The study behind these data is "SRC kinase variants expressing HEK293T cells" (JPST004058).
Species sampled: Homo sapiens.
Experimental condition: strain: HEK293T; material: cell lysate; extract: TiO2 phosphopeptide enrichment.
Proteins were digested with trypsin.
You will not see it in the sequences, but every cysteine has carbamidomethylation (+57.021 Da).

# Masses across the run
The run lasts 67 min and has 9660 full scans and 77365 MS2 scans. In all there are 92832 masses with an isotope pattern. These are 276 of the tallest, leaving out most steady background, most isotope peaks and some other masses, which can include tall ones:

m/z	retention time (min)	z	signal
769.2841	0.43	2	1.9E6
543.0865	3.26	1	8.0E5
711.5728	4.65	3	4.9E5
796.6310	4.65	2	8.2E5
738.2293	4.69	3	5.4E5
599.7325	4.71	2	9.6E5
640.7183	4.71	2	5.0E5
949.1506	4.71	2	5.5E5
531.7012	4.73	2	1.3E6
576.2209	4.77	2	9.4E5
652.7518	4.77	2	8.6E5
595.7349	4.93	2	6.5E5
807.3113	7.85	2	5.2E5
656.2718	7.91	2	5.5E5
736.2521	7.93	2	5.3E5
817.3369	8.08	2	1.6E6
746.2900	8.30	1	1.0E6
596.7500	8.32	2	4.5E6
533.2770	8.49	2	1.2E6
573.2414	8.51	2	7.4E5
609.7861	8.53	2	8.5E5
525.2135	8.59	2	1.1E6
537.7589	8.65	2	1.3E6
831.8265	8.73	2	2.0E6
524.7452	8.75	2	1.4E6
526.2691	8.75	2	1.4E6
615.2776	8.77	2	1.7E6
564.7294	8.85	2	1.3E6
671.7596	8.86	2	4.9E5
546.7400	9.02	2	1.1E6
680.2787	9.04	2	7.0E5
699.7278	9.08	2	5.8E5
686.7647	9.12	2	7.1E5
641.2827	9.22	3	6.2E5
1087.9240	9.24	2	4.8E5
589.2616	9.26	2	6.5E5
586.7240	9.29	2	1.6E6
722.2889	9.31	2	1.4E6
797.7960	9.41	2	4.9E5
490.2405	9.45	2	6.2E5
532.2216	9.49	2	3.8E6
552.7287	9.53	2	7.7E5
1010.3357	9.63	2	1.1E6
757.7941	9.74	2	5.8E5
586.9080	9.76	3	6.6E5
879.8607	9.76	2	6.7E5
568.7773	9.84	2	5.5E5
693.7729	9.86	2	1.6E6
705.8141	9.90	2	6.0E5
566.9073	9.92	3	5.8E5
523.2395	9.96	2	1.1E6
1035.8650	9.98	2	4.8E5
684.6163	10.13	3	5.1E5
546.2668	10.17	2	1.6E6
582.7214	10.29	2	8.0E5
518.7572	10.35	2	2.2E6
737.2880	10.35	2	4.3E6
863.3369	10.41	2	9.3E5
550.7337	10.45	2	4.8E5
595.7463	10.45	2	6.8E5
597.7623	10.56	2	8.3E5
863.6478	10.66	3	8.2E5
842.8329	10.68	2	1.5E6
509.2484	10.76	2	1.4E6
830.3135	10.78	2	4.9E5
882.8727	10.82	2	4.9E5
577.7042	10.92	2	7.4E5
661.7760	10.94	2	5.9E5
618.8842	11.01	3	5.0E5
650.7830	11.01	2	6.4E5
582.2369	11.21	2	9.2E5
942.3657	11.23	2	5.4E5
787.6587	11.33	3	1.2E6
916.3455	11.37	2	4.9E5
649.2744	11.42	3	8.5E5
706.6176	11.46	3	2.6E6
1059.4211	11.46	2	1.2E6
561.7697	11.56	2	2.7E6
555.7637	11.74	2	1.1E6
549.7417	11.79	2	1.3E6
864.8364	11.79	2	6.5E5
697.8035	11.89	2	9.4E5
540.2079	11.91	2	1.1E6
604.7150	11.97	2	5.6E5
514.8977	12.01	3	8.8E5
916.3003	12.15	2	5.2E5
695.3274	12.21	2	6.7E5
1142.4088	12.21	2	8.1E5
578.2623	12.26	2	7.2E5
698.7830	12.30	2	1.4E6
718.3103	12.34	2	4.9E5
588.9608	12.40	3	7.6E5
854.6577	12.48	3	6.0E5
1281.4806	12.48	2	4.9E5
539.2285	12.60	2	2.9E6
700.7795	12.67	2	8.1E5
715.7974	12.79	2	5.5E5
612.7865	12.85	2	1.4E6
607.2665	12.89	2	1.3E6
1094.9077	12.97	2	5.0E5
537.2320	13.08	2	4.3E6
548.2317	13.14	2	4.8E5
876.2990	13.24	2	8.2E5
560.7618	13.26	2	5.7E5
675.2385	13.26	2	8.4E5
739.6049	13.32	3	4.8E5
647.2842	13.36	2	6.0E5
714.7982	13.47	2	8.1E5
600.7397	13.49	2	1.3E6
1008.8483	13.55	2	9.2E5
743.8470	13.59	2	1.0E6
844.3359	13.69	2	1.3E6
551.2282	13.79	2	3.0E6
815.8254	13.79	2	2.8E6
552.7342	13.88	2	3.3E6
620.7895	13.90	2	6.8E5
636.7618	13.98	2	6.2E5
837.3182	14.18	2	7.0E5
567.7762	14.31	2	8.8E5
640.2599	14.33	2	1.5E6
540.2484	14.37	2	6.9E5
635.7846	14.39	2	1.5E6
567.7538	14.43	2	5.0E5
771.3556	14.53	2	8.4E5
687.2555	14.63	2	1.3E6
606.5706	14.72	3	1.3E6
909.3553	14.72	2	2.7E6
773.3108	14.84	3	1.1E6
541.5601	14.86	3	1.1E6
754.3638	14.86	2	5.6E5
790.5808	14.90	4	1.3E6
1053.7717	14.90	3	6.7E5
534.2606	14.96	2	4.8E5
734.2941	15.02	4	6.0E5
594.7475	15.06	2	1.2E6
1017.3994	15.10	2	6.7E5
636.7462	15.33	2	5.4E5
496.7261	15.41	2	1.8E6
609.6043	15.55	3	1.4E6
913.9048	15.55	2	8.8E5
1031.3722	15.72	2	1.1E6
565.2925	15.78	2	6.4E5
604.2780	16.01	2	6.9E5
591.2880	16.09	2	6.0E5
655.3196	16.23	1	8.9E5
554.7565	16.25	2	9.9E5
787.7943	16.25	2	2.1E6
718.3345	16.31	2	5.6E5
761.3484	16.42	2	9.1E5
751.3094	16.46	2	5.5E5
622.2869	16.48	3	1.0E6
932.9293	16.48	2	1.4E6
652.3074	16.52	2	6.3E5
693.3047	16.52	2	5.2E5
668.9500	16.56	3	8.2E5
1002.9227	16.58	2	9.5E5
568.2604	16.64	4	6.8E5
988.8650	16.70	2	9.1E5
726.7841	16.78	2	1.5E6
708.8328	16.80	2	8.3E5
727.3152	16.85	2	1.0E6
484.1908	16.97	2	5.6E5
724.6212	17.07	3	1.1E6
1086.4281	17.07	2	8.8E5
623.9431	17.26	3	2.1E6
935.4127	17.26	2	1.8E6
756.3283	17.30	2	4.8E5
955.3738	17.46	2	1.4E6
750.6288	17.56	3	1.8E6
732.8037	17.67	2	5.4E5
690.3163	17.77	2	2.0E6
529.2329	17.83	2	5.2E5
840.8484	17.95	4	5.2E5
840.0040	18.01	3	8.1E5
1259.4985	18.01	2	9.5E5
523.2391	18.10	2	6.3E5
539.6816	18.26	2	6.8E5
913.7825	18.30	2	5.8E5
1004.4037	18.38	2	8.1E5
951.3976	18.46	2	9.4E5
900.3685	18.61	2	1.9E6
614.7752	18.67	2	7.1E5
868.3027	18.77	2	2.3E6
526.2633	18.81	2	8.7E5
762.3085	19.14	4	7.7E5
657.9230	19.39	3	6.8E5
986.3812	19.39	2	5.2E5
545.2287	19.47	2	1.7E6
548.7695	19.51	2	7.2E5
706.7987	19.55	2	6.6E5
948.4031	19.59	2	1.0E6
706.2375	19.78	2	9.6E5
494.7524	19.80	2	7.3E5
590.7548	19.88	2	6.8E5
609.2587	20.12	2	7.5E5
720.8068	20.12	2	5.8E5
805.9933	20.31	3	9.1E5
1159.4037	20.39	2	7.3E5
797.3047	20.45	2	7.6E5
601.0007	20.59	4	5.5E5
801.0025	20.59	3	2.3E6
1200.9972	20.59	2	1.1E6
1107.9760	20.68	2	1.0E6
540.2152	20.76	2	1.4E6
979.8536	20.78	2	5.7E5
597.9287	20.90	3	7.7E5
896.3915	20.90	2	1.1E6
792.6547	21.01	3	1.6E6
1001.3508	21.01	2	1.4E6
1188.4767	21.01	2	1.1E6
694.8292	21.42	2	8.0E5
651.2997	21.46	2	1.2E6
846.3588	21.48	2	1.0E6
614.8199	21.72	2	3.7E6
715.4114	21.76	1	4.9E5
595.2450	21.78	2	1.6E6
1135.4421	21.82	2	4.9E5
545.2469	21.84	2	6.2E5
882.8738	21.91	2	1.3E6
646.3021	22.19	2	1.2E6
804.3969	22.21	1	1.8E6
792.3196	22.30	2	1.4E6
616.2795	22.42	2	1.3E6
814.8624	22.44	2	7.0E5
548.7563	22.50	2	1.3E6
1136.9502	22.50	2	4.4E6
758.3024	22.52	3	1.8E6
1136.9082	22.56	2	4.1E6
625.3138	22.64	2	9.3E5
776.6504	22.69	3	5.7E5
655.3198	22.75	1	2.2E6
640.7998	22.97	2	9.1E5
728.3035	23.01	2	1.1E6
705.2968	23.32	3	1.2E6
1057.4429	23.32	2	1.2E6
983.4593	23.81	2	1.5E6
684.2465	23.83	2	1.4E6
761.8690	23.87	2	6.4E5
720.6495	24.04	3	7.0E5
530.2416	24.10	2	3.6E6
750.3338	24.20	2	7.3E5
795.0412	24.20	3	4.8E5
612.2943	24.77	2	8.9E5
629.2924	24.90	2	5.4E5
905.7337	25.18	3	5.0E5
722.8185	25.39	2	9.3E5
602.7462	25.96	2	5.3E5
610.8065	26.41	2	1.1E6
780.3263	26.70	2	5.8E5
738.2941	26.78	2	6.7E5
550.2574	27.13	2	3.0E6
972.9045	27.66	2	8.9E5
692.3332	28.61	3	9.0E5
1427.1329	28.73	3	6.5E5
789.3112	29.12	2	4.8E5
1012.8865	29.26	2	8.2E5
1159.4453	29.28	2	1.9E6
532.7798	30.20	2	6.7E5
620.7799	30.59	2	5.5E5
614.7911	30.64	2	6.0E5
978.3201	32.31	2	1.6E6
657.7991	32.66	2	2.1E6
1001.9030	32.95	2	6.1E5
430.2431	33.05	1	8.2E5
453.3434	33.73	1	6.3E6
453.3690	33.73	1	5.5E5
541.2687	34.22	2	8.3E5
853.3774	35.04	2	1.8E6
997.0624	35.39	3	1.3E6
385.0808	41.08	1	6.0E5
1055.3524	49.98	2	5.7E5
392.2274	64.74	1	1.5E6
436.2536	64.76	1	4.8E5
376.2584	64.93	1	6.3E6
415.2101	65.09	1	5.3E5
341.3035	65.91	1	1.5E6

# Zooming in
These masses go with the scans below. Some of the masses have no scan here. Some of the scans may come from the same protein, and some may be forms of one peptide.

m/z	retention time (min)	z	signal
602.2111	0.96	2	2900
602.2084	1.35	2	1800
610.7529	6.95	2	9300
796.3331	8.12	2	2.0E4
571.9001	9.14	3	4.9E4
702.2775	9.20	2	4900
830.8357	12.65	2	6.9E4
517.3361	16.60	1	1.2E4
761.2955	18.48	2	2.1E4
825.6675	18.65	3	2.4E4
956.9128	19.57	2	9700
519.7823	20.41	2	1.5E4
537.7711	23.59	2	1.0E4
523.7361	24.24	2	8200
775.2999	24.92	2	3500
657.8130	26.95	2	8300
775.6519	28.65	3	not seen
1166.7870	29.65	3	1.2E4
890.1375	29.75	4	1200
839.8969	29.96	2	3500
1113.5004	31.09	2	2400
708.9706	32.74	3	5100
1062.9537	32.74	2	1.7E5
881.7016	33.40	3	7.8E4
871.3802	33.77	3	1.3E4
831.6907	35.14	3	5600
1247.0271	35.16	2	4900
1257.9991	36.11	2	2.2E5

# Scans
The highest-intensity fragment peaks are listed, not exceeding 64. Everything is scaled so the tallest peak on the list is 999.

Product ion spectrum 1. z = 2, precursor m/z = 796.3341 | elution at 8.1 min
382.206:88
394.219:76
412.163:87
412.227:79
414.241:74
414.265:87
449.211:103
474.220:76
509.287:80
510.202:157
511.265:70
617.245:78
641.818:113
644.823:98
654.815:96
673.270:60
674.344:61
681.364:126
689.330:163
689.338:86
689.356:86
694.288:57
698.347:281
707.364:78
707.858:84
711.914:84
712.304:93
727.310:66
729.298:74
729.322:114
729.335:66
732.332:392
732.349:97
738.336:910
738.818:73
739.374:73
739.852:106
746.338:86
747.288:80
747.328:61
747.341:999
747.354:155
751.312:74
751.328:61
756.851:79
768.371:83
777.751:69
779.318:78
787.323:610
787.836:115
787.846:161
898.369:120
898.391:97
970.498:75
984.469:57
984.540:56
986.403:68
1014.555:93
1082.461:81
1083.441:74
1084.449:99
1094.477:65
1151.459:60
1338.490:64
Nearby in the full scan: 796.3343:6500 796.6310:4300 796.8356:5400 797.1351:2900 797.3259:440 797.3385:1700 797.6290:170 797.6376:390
Assignments:
727.310	y6
898.369	y8
1082.461	y10
510.202	b4
694.288	b6
751.312	b7
1094.477	b10
412.163	y7-H2O 2+
984.469	y10-H3PO4
1151.459	y11-H3PO4
412.227	b4-H3PO4
509.287	b5-H3PO4
747.341	precursor-H3PO4 2+
787.323	precursor-H2O 2+
Candidate peptides: {"VRSS(ph)PSGNTQSS(ph)PK": "35%", "VRSS(ph)PSGNTQS(ph)SPK": "35%", "VRSS(ph)PSGNT(ph)QSSPK": "5%", "VRS(ph)SPSGNTQSS(ph)PK": "5%"}
The peaks do not settle the modification site.
Source protein: B-cell CLL/lymphoma 9 protein (BCL9, O00512)

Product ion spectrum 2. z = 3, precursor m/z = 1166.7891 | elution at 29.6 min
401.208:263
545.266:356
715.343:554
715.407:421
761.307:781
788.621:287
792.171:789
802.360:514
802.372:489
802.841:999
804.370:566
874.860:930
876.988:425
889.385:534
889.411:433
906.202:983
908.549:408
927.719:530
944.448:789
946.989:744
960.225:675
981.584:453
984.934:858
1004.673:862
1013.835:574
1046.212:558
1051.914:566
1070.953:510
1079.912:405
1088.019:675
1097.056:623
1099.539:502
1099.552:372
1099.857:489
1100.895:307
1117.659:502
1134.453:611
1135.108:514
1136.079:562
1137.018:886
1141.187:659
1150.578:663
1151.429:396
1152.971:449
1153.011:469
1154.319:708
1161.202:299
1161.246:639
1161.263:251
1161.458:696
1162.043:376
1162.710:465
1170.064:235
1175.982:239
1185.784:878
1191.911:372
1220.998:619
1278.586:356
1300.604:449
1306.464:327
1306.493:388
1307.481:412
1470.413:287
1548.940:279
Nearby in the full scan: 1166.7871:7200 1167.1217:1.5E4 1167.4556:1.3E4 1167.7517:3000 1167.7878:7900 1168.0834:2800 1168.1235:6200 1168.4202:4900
Assignments:
401.208	y3
715.343	y6
802.372	y7
889.411	y8
1099.539	y10
1300.604	y13
1099.857	b18 2+
1151.429	b21-H3PO4 2+
1191.911	b21-NH3 2+
Candidate peptides: {"ESES(ph)ALMEDRDESEVS(ph)DEGGSPISSEGQEPR": "10%", "ESES(ph)ALMEDRDES(ph)EVSDEGGSPISSEGQEPR": "10%", "ES(ph)ESALMEDRDESEVS(ph)DEGGSPISSEGQEPR": "10%", "ES(ph)ESALMEDRDES(ph)EVSDEGGSPISSEGQEPR": "10%"}
The peaks do not settle the modification site.
Source protein: Cyclin-G-associated kinase (GAK, O14976), if the peptide is right

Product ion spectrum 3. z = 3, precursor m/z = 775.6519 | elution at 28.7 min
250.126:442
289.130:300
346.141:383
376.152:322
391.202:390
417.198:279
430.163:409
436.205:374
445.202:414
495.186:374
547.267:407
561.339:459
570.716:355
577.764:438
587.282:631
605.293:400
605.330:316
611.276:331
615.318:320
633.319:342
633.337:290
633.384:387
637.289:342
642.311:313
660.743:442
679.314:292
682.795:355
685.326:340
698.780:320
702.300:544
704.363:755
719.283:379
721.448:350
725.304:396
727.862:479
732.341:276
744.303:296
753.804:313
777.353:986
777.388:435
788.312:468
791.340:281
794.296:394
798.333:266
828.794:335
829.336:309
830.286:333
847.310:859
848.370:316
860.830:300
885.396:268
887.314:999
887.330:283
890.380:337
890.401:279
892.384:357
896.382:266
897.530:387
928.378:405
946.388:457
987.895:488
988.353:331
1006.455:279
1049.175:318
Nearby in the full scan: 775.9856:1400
Assignments:
830.286	y7
887.314	y8
988.353	y9
660.743	y13 2+
633.319	b6
704.363	b7
890.380	y9-H3PO4
887.330	y18-H2O 2+
987.895	y20-NH3 2+
615.318	b6-H2O
Candidate peptides: {"ADFTVVAGDEGSSTTGGSS(ph)EENK": "50%", "ADFTVVAGDEGSSTTGGS(ph)SEENK": "35%"}
The peaks do not settle the modification site.
Source protein: DNA ligase 3 (LIG3, P49916)

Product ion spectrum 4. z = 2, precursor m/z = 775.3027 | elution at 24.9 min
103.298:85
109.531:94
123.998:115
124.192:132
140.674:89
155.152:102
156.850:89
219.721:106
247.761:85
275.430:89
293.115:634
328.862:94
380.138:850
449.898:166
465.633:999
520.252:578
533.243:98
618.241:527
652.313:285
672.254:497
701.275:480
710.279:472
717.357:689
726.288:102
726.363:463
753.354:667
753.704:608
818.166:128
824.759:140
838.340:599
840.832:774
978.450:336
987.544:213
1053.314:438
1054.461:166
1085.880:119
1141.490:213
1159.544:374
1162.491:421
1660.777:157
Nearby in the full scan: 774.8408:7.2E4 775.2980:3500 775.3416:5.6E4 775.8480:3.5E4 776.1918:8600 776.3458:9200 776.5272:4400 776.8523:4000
Assignments:
652.313	y5
753.354	y6
293.115	b2
380.138	b3
520.252	y4-NH3
Candidate peptides: {"YESS(ph)SYTDQFSR": "30%", "YESSS(ph)YTDQFSR": "25%", "YESSSY(ph)TDQFSR": "20%", "YES(ph)SSYTDQFSR": "10%"}
The peaks do not settle the modification site.
Source protein: Tight junction protein 1 (TJP1, Q07157)

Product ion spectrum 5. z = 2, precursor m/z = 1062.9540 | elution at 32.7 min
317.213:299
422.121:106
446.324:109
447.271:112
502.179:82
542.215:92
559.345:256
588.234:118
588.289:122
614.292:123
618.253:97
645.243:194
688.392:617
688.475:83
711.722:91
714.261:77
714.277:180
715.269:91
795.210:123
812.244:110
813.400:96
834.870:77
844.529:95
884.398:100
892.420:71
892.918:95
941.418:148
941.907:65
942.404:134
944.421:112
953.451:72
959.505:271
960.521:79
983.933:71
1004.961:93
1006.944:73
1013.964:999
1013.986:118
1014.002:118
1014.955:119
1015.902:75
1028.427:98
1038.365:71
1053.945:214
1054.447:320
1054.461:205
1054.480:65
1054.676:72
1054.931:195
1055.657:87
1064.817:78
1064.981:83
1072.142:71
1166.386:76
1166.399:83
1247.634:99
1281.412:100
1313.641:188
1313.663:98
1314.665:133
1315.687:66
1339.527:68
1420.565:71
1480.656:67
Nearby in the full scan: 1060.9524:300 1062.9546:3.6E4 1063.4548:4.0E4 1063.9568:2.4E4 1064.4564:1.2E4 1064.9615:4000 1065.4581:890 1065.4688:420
Assignments:
317.213	y3
559.345	y5
688.392	y6
959.505	y9
1313.663	y12
1480.656	y13
884.398	y16 2+
941.418	y17 2+
588.234	b5
645.243	b6
812.244	b7
1166.399	b10
1281.412	b11
892.420	y17-H3PO4 2+
714.277	b7-H3PO4
795.210	b7-NH3
1339.527	b13-H3PO4
1013.964	precursor-H3PO4 2+
1053.945	precursor-H2O 2+
1054.447	precursor-NH3 2+
892.918	y17-H3PO4 2+ isotope
1314.665	y12 isotope
Candidate peptides: {"NENTEGS(ph)PQEDGVELEGLK": "98%"}
Source protein: DNA topoisomerase 2-alpha (TOP2A, P11388)

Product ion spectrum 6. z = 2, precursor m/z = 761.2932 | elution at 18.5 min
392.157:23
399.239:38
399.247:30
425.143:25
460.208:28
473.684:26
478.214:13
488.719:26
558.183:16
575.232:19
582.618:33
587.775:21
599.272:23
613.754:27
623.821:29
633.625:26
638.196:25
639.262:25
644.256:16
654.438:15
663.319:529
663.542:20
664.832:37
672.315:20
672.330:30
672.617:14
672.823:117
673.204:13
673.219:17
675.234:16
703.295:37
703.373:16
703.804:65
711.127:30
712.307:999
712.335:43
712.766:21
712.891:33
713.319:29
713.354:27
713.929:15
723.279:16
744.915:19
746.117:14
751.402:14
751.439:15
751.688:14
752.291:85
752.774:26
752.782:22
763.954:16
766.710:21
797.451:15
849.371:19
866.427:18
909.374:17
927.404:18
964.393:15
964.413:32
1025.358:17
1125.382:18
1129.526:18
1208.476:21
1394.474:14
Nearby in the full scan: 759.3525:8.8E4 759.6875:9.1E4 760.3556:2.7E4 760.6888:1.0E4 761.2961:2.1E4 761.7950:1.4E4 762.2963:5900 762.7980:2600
Assignments:
558.183	y4
673.204	y5
399.247	b3
849.371	b6
964.413	b7
1208.476	b9
425.143	y3-H2O
460.208	y4-H3PO4
575.232	y5-H3PO4
1025.358	y8-H3PO4
751.402	b6-H3PO4
866.427	b7-H3PO4
639.262	b10-H3PO4 2+
712.307	precursor-H3PO4 2+
752.291	precursor-H2O 2+
752.782	precursor-NH3 2+
Candidate peptides: {"KRNPWS(ph)DDES(ph)K": "99%"}
Source protein: DNA topoisomerase 2-beta (TOP2B, Q02880)

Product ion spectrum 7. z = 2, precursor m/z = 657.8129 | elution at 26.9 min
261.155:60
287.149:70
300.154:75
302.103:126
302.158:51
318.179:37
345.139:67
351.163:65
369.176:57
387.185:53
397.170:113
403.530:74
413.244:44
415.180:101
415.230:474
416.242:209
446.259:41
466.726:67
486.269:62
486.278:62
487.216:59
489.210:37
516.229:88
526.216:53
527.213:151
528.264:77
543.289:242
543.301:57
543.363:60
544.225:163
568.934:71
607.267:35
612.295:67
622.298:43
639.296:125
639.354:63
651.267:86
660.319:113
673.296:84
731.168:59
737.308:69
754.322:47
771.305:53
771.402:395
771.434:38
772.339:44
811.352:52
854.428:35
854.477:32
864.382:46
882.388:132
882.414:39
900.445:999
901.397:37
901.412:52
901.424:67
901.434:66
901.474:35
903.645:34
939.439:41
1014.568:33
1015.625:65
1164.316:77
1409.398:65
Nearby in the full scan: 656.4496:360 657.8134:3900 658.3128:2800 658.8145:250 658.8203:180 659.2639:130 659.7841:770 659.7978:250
Assignments:
261.155	y3
318.179	y4
415.230	y5
486.269	y6
543.289	y7
771.402	y9
900.445	y10
302.103	b3
415.180	b4
544.225	b5
772.339	b7
397.170	b4-H2O
526.216	b5-H2O
639.296	b6-H2O
754.322	b7-H2O
811.352	b8-H2O
882.388	b9-H2O
516.229	a5
300.154	internal-GLE
413.244	internal-GLEL
Candidate peptides: {"EDGLELDGAPGGGK": "99%"}
Source protein: Protein RCC2 (RCC2, Q9P258)

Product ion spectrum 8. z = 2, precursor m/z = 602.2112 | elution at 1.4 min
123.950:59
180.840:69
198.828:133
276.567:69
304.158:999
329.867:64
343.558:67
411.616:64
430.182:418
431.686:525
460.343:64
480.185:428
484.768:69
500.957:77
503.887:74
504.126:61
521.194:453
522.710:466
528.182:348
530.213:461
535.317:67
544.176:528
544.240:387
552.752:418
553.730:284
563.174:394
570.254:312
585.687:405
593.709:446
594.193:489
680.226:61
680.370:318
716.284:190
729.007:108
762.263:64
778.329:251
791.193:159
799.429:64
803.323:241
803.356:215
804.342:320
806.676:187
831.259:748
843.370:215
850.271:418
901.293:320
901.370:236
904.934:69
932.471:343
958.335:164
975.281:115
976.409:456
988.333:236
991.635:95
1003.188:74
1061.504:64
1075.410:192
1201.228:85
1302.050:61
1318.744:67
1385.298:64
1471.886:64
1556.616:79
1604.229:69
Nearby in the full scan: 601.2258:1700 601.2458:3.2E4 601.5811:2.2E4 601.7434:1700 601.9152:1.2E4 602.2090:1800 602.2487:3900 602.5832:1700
Assignments:
304.158	y2
901.293	y7
988.333	y8
530.213	y4-H2O
803.323	y7-H3PO4
593.709	precursor-NH3 2+
Candidate peptides: {"NTSAS(ph)DEDER": "90%"}
Source protein: Leucine-rich repeat flightless-interacting protein 1 (LRRFIP1, Q32MZ4)

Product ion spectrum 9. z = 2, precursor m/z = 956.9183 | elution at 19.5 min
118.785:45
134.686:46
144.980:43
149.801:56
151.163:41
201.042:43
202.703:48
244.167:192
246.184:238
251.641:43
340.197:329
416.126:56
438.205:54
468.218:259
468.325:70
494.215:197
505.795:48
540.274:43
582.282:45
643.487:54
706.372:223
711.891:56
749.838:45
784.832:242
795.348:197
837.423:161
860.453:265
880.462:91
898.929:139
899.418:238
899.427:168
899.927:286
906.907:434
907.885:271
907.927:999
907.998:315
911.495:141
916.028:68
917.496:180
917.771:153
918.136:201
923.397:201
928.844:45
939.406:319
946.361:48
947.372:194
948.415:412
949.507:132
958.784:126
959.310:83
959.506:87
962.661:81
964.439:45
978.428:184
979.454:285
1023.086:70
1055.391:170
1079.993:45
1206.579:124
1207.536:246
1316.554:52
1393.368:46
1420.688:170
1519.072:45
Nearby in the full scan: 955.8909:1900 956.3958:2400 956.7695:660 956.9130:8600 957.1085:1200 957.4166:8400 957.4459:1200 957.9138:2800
Assignments:
244.167	y2
978.428	y9
1207.536	y11
494.215	b4
880.462	y9-H3PO4
837.423	b8-H3PO4
1206.579	b12-H3PO4
907.927	precursor-H3PO4 2+
948.415	precursor-NH3 2+
Candidate peptides: {"RGS(ph)LPDTQPSQGPST(ph)PK": "50%", "RGS(ph)LPDTQPSQGPS(ph)TPK": "35%"}
The peaks do not settle the modification site.
Source protein: Kinesin-like protein KIF18B (KIF18B, Q86Y91)

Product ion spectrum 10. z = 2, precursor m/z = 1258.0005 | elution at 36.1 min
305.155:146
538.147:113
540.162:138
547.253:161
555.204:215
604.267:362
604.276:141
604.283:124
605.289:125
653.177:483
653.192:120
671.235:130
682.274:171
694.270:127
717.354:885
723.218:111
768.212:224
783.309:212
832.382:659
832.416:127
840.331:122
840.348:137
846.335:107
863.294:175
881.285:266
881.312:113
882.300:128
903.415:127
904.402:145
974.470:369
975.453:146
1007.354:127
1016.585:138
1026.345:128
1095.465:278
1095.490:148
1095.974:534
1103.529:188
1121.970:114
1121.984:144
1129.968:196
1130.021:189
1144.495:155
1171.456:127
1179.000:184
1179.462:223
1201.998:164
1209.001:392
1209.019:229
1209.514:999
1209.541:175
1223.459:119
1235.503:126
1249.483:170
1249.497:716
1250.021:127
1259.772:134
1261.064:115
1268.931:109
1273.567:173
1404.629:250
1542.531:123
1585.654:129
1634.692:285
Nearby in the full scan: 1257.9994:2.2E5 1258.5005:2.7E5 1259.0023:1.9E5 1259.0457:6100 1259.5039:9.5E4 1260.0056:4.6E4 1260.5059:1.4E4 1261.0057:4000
Assignments:
547.253	y4
604.267	y5
717.354	y6
832.382	y7
903.415	y8
974.470	y9
1634.692	y15
1095.465	y20 2+
538.147	b5
653.177	b6
768.212	b7
881.285	b8
1129.968	y21-H3PO4 2+
555.204	b6-H3PO4
783.309	b8-H3PO4
863.294	b8-H2O
840.331	b9-H3PO4
1007.354	b10-H2O
1585.654	b16-H3PO4
1209.001	precursor-H3PO4 2+
1249.483	precursor-NH3 2+
1095.974	y20 2+ isotope
1209.514	precursor-H3PO4 2+ isotope
Candidate peptides: {"SAS(ph)PDDDLGSSNWEAADLGNEER": "75%", "S(ph)ASPDDDLGSSNWEAADLGNEER": "25%"}
The peaks do not settle the modification site.
Source protein: Small acidic protein (SMAP, O00193)

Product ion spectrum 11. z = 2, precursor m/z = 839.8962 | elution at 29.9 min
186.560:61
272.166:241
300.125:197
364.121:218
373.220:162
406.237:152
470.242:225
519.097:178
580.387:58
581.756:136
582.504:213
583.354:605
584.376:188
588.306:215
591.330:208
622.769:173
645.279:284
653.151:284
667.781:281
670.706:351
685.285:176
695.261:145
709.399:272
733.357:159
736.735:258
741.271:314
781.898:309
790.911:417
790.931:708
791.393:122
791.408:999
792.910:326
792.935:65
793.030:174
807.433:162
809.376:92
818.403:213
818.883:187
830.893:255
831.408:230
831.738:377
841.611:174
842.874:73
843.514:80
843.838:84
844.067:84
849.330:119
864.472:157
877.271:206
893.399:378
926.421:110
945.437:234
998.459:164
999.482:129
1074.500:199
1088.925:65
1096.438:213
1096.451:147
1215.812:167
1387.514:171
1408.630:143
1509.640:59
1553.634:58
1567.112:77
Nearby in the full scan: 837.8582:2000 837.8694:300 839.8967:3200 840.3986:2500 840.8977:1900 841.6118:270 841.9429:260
Assignments:
373.220	y3
583.354	y5
864.472	y8
645.279	y11 2+
1096.438	b9
709.399	y7-H2O
588.306	b5-H3PO4
998.459	b9-H3PO4
790.911	precursor-H3PO4 2+
830.893	precursor-H2O 2+
Candidate peptides: {"IYLES(ph)EHGSPLTPR": "65%", "IYLESEHGS(ph)PLTPR": "20%"}
The peaks do not settle the modification site.
Source protein: BCL11 transcription factor A (BCL11A, Q9H165)

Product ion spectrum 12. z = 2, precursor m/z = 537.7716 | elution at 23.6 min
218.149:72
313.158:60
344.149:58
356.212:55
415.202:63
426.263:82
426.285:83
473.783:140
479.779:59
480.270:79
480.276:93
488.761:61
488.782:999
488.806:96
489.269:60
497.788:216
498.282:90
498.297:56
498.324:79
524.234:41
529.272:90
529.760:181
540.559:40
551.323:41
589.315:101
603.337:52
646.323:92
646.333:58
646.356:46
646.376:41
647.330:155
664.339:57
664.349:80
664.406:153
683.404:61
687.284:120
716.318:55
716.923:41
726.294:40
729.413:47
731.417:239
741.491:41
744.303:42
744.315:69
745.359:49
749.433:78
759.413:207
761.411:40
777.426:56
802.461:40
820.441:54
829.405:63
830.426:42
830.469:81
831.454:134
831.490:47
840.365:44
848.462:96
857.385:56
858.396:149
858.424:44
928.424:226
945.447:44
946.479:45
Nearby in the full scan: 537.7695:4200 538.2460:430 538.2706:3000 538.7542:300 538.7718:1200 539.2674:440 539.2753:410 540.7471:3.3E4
Assignments:
218.149	y2
551.323	y5
664.406	y6
687.284	b5
344.149	b5 2+
744.303	b6
857.385	b7
928.424	b8
820.441	y8-H3PO4
313.158	b3-H3PO4
589.315	b5-H3PO4
646.333	b6-H3PO4
726.294	b6-H2O
759.413	b7-H3PO4
840.365	b7-NH3
488.782	precursor-H3PO4 2+
Candidate peptides: {"RSS(ph)LYGIAK": "70%", "RS(ph)SLYGIAK": "30%"}
The peaks do not settle the modification site.
Source protein: DENN domain-containing protein 4C (DENND4C, Q5VZ89)

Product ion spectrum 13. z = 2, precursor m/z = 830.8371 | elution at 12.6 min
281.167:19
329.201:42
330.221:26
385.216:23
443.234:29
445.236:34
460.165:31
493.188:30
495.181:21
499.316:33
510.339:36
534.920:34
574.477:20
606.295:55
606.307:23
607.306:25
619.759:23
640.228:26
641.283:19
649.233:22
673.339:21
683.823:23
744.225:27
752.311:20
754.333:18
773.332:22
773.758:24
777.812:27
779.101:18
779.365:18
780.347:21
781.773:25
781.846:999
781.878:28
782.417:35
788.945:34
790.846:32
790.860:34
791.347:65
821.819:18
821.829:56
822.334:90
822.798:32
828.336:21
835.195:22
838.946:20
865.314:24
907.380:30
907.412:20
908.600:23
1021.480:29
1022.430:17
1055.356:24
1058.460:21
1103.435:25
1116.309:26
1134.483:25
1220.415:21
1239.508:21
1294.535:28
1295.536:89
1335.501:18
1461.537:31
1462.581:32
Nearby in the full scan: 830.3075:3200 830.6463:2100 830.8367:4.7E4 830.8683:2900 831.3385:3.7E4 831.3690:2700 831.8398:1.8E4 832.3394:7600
Assignments:
443.234	y4
606.295	y5
907.380	y8
1294.535	y12
1461.537	y13
640.228	b6
1055.356	b10
865.314	b8-H2O
781.846	precursor-H3PO4 2+
821.829	precursor-H2O 2+
460.165	internal-SENE
822.334	precursor-H2O 2+ isotope
Candidate peptides: {"KAS(ph)GSENEGDYNPGR": "55%", "KASGS(ph)ENEGDYNPGR": "35%"}
The peaks do not settle the modification site.
Source protein: DNA topoisomerase 2-beta (TOP2B, Q02880)

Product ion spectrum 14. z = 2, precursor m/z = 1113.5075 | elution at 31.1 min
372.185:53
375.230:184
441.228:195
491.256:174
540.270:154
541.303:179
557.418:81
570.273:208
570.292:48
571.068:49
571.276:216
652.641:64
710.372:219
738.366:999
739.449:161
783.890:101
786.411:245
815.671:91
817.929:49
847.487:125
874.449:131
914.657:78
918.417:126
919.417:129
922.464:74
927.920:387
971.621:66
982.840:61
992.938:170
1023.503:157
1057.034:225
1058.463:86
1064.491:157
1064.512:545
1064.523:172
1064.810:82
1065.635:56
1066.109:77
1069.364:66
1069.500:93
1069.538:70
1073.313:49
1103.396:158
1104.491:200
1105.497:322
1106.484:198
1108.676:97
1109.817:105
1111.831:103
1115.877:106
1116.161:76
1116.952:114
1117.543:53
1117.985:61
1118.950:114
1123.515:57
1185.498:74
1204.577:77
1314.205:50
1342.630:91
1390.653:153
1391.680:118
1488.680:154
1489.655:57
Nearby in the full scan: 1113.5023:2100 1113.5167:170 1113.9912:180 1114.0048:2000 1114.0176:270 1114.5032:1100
Assignments:
375.230	y3
786.411	y7
927.920	y17 2+
570.273	b5
738.366	b7
922.464	b9
1023.503	b10
1185.498	y10-H2O
1390.653	y13-H3PO4
919.417	y17-NH3 2+
1342.630	b13-H3PO4
710.372	a7
1064.512	precursor-H3PO4 2+
1104.491	precursor-H2O 2+
Candidate peptides: {"LEEPTPAPSTSYS(ph)PQADSLR": "85%", "LEEPTPAPSTS(ph)YSPQADSLR": "5%"}
The peaks do not settle the modification site.
Source protein: Tight junction protein 1 (TJP1, Q07157)

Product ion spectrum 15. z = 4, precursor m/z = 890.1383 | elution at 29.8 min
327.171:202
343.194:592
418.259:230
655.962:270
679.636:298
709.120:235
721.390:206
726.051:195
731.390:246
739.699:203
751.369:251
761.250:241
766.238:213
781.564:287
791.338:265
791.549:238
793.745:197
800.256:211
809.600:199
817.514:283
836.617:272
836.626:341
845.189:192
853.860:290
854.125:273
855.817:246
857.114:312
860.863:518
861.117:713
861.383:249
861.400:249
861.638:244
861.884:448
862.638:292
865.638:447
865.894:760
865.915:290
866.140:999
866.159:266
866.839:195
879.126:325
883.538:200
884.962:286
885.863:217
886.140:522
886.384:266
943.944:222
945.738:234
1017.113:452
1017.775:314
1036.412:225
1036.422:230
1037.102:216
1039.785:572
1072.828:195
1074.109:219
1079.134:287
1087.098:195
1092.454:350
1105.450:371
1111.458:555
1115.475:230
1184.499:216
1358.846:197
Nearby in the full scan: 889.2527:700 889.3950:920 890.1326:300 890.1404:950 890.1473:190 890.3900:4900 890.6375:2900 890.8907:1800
Assignments:
343.194	y3
861.383	y7
860.863	y15 2+
655.962	b19 3+
679.636	b20 3+
861.884	b17-H2O 2+
865.638	precursor-H3PO4 4+
885.863	precursor-NH3 4+
865.894	precursor-H3PO4 4+ isotope
866.140	precursor-H3PO4 4+ 2nd isotope
Candidate peptides: {"LLGPAPEDDGGHNDHSQPQASQDQDSHTLS(ph)PQV": "45%", "LLGPAPEDDGGHNDHSQPQASQDQDSHT(ph)LSPQV": "5%"}
The peaks do not settle the modification site.
Source protein: Zinc finger protein 592 (ZNF592, Q92610), if the peptide is right

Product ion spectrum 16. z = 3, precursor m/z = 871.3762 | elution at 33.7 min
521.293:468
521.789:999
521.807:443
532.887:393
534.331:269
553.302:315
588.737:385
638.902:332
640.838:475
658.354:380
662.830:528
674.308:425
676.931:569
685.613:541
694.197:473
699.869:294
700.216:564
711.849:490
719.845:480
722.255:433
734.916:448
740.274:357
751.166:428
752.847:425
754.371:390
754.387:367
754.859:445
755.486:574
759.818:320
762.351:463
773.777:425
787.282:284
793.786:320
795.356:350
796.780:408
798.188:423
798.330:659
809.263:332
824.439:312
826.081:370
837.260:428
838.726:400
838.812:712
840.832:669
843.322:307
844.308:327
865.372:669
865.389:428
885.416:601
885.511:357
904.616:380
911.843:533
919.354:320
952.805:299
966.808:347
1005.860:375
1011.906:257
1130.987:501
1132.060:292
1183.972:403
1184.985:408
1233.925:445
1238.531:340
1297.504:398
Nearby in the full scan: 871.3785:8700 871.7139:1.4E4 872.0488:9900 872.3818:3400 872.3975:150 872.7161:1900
Assignments:
521.293	y10 2+
885.416	y16 2+
1011.906	b17 2+
1183.972	b21 2+
838.726	precursor-H3PO4 3+
865.372	precursor-H2O 3+
Candidate peptides: {"HSQPS(ph)PEPHS(ph)PTEPPAWGSSIVK": "30%", "HSQPS(ph)PEPHSPT(ph)EPPAWGSSIVK": "5%", "HS(ph)QPSPEPHS(ph)PTEPPAWGSSIVK": "5%", "M(ox)EASSDGGFRSQENSPSPPRDGCK": "5%"}
Source protein: DENN domain-containing protein 4C (DENND4C, Q5VZ89), if the peptide is right

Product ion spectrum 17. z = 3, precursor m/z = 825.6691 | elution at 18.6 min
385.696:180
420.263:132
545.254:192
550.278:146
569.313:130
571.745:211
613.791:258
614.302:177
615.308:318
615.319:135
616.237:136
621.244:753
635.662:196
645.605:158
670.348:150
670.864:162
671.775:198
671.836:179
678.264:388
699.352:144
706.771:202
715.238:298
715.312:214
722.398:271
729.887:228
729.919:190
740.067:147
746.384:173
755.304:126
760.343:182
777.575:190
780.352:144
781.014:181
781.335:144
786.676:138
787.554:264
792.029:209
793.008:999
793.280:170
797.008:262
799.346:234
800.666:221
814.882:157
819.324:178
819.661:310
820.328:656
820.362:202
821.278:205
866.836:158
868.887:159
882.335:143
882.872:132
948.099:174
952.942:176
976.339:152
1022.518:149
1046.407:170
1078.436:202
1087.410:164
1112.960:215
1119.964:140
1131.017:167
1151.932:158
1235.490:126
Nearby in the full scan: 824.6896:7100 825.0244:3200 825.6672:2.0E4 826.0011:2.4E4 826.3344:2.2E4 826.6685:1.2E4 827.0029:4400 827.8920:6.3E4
Assignments:
615.308	y5
621.244	b10 2+
678.264	b11 2+
706.771	b12 2+
755.304	b13 2+
1046.407	y9-NH3
882.335	y16-H3PO4 2+
385.696	b7-H3PO4 2+
793.008	precursor-H3PO4 3+
819.661	precursor-H2O 3+
Candidate peptides: {"RTEARSS(ph)DEENGPPSS(ph)PDLDR": "45%", "RTEARS(ph)SDEENGPPSS(ph)PDLDR": "20%", "RT(ph)EARSSDEENGPPSS(ph)PDLDR": "10%", "RTEARSS(ph)DEENGPPS(ph)SPDLDR": "10%"}
The peaks do not settle the modification site.
Source protein: Proline-rich AKT1 substrate 1 (AKT1S1, Q96B36)

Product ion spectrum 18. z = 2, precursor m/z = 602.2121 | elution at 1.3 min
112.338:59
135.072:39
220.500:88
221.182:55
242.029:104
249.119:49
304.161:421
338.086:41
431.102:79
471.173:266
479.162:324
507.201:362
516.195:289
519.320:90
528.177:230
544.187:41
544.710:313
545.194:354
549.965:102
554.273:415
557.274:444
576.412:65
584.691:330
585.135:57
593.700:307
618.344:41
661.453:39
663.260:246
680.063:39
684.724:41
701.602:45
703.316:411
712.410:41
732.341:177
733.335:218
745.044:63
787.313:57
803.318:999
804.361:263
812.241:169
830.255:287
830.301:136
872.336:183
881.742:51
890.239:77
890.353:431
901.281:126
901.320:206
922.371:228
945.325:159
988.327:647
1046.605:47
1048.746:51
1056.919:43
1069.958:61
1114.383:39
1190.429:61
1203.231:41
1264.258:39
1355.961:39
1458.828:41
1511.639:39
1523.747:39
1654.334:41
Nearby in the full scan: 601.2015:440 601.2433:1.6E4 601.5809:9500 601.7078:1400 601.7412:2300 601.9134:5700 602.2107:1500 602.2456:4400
The same precursor as scan 8 and at about the same time. The peaks in common include that scan's y2, y7 and y8.
Assignments:
304.161	y2
663.260	y5
830.255	y6
901.281	y7
988.327	y8
545.194	y9 2+
812.241	y6-H2O
803.318	y7-H3PO4
890.353	y8-H3PO4
593.700	precursor-NH3 2+
Candidate peptides: {"NTSAS(ph)DEDER": "99%"}
Source protein: Leucine-rich repeat flightless-interacting protein 1 (LRRFIP1, Q32MZ4)

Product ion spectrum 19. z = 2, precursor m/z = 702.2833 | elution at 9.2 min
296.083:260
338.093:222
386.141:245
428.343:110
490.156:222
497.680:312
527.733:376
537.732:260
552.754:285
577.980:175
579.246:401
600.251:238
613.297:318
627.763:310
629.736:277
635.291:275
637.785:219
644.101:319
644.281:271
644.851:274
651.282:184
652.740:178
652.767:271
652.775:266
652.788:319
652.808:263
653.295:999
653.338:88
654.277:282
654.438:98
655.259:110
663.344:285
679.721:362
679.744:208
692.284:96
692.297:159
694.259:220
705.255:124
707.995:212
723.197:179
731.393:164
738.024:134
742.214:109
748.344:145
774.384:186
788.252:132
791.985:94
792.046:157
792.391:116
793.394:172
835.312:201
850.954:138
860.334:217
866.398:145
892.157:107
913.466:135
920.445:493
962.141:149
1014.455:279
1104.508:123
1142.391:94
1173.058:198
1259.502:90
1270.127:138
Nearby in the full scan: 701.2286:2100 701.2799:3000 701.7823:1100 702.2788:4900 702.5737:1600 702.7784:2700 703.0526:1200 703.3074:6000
Assignments:
663.344	y6
792.391	y7
920.445	y8
1259.502	y11
1142.391	b11
774.384	y7-H2O
1104.508	y10-H3PO4
552.754	y10-H3PO4 2+
723.197	b7-H2O
653.295	precursor-H3PO4 2+
Candidate peptides: {"GSGS(ph)DQESQSVSR": "75%", "GS(ph)GSDQESQSVSR": "15%"}
The peaks do not settle the modification site.
Source protein: Zinc finger protein 536 (ZNF536, O15090)

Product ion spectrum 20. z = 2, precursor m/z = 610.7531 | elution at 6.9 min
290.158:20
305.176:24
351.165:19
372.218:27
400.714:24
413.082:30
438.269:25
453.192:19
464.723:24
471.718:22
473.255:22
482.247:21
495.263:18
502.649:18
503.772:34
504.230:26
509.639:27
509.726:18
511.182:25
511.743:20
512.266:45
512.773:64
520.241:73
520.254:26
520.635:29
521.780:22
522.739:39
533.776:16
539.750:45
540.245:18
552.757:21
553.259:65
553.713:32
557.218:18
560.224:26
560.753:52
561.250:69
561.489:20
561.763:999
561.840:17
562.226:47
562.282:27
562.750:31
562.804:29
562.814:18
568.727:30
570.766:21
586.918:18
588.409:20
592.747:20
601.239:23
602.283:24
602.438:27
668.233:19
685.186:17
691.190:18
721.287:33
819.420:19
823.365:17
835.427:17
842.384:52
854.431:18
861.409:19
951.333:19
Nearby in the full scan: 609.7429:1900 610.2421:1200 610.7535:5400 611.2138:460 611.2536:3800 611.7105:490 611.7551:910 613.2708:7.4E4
Assignments:
305.176	y3
471.718	y9 2+
520.241	y10 2+
823.365	y8-H2O
721.287	b7-H3PO4
453.192	b9-H3PO4 2+
561.763	precursor-H3PO4 2+
Candidate peptides: {"T(ph)PTSS(ph)GKPSAK": "30%", "T(ph)PTSSGKPS(ph)AK": "25%", "T(ph)PTS(ph)SGKPSAK": "25%", "T(ph)PT(ph)SSGKPSAK": "15%"}
The peaks do not settle the modification site.
Source protein: DNA topoisomerase 2-beta (TOP2B, Q02880)

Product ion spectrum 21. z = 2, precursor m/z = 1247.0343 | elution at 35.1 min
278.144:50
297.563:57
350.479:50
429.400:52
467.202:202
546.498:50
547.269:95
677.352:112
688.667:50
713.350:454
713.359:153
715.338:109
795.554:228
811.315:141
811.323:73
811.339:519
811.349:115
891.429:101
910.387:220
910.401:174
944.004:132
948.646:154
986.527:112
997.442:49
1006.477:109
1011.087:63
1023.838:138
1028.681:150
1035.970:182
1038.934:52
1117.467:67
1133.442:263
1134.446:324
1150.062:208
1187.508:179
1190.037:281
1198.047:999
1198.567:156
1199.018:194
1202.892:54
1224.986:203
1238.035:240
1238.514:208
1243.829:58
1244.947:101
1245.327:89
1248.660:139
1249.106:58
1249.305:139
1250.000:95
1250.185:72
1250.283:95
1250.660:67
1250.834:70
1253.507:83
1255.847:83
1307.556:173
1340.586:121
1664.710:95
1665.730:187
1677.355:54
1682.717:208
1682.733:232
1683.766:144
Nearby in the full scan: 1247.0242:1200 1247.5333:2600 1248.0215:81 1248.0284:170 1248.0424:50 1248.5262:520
Assignments:
547.269	y5
811.323	y7
910.387	y8
1133.442	y20 2+
891.429	b8
1006.477	b9
1307.556	b12
1682.733	b15
713.350	y7-H3PO4
1664.710	b15-H2O
1665.730	b15-NH3
1198.047	precursor-H3PO4 2+
1238.035	precursor-H2O 2+
1238.514	precursor-NH3 2+
Candidate peptides: {"VKAS(ph)PITNDGEDEFVPS(ph)DGLDK": "85%"}
Source protein: DNA topoisomerase 2-beta (TOP2B, Q02880)

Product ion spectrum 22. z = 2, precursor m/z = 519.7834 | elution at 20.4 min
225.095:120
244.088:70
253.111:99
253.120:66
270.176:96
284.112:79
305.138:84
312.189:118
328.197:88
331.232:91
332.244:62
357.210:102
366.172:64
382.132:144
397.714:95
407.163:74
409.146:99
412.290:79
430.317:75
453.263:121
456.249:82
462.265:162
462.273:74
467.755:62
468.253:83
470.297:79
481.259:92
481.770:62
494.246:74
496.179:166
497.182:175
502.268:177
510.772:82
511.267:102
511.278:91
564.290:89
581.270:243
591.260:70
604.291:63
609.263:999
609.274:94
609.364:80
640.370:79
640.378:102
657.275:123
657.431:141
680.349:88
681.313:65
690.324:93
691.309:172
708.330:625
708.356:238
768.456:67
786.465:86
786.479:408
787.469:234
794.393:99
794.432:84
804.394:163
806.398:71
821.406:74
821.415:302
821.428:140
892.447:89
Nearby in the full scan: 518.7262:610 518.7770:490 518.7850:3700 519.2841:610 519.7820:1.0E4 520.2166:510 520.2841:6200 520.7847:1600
Assignments:
331.232	y3
657.431	y6
786.465	y7
462.273	y8 2+
382.132	b3
496.179	b4
609.263	b5
305.138	b5 2+
708.330	b6
821.415	b7
892.447	b8
412.290	y4-H2O
768.456	y7-H2O
453.263	y8-H2O 2+
591.260	b5-H2O
690.324	b6-H2O
691.309	b6-NH3
804.394	b7-NH3
225.095	a2
581.270	a5
510.772	precursor-H2O 2+
511.267	precursor-NH3 2+
456.249	internal-ENIV
511.278	precursor-H2O 2+ isotope
Candidate peptides: {"DHENIVIAK": "99%"}
Source protein: Protein disulfide-isomerase (P4HB, P07237)

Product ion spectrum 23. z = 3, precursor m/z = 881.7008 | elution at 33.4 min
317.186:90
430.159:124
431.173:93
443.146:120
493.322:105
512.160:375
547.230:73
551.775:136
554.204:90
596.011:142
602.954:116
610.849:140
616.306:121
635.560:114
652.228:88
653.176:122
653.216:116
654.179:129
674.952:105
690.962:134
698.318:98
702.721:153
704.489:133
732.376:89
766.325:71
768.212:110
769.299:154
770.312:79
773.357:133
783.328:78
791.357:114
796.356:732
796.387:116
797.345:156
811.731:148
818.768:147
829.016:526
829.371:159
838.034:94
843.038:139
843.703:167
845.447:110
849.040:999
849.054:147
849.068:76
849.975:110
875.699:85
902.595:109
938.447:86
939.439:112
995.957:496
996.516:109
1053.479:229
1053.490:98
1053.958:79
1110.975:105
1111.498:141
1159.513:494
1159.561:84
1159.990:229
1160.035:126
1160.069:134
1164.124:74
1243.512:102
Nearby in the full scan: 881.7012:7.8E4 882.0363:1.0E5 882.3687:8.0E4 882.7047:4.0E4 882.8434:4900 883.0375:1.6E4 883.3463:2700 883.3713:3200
Assignments:
732.376	y6
845.447	y7
551.775	y10 2+
616.306	y11 2+
938.447	y17 2+
995.957	y18 2+
1053.479	y19 2+
1110.975	y20 2+
1159.513	y21 2+
829.016	y22 3+
653.176	b6
768.212	b7
783.328	b8-H3PO4
849.040	precursor-H3PO4 3+
875.699	precursor-H2O 3+
430.159	internal-GNEE
Candidate peptides: {"SAS(ph)PDDDLGSSNWEAADLGNEERK": "50%", "S(ph)ASPDDDLGSSNWEAADLGNEERK": "35%"}
The peaks do not settle the modification site.
Source protein: Small acidic protein (SMAP, O00193)

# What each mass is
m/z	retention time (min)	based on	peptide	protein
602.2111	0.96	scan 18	NTSAS(ph)DEDER	LRRFIP1
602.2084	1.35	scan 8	NTSAS(ph)DEDER	LRRFIP1
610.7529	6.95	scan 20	T(ph)PTSS(ph)GKPSAK (site uncertain)	TOP2B
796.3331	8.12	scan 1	VRSS(ph)PSGNTQSS(ph)PK (site uncertain)	BCL9
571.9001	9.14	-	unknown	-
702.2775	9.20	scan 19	GSGS(ph)DQESQSVSR (site uncertain)	ZNF536
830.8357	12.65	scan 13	KAS(ph)GSENEGDYNPGR (site uncertain)	TOP2B
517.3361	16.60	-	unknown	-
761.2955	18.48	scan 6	KRNPWS(ph)DDES(ph)K	TOP2B
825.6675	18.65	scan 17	RTEARSS(ph)DEENGPPSS(ph)PDLDR (site uncertain)	AKT1S1
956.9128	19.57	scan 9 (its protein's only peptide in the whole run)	RGS(ph)LPDTQPSQGPST(ph)PK (site uncertain)	KIF18B (rests on one peptide)
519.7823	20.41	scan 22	DHENIVIAK	P4HB
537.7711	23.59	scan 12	RSS(ph)LYGIAK (site uncertain)	DENND4C
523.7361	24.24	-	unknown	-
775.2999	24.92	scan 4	YESS(ph)SYTDQFSR (site uncertain)	TJP1
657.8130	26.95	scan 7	EDGLELDGAPGGGK	RCC2
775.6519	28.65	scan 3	ADFTVVAGDEGSSTTGGSS(ph)EENK (site uncertain)	LIG3
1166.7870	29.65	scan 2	ESES(ph)ALMEDRDESEVS(ph)DEGGSPISSEGQEPR (only a guess)	GAK, if the peptide is right
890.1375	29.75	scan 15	LLGPAPEDDGGHNDHSQPQASQDQDSHTLS(ph)PQV (only a guess)	ZNF592, if the peptide is right
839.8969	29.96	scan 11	IYLES(ph)EHGSPLTPR (site uncertain)	BCL11A
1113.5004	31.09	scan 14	LEEPTPAPSTSYS(ph)PQADSLR (site uncertain)	TJP1
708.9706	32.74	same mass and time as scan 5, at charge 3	NENTEGS(ph)PQEDGVELEGLK	TOP2A
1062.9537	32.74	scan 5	NENTEGS(ph)PQEDGVELEGLK	TOP2A
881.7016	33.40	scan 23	SAS(ph)PDDDLGSSNWEAADLGNEERK (site uncertain)	SMAP
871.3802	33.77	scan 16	HSQPS(ph)PEPHS(ph)PTEPPAWGSSIVK (only a guess)	DENND4C, if the peptide is right
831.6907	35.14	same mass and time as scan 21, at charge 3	VKAS(ph)PITNDGEDEFVPS(ph)DGLDK	TOP2B
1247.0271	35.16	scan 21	VKAS(ph)PITNDGEDEFVPS(ph)DGLDK	TOP2B
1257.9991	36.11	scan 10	SAS(ph)PDDDLGSSNWEAADLGNEER (site uncertain)	SMAP

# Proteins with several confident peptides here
- Scans 4 and 14: 2 peptides of Tight junction protein 1 (TJP1, Q07157). These scans cover residues 956-975 and 1061-1072 of its 1748 residues.
- Scans 6, 13, 20 and 21: 4 peptides of DNA topoisomerase 2-beta (TOP2B, Q02880). These scans cover residues 1317-1327, 1331-1341, 1397-1418 and 1548-1562 of its 1626 residues.
- Scans 10 and 23: 2 peptides of Small acidic protein (SMAP, O00193). These scans cover residues 15-38 of its 183 residues.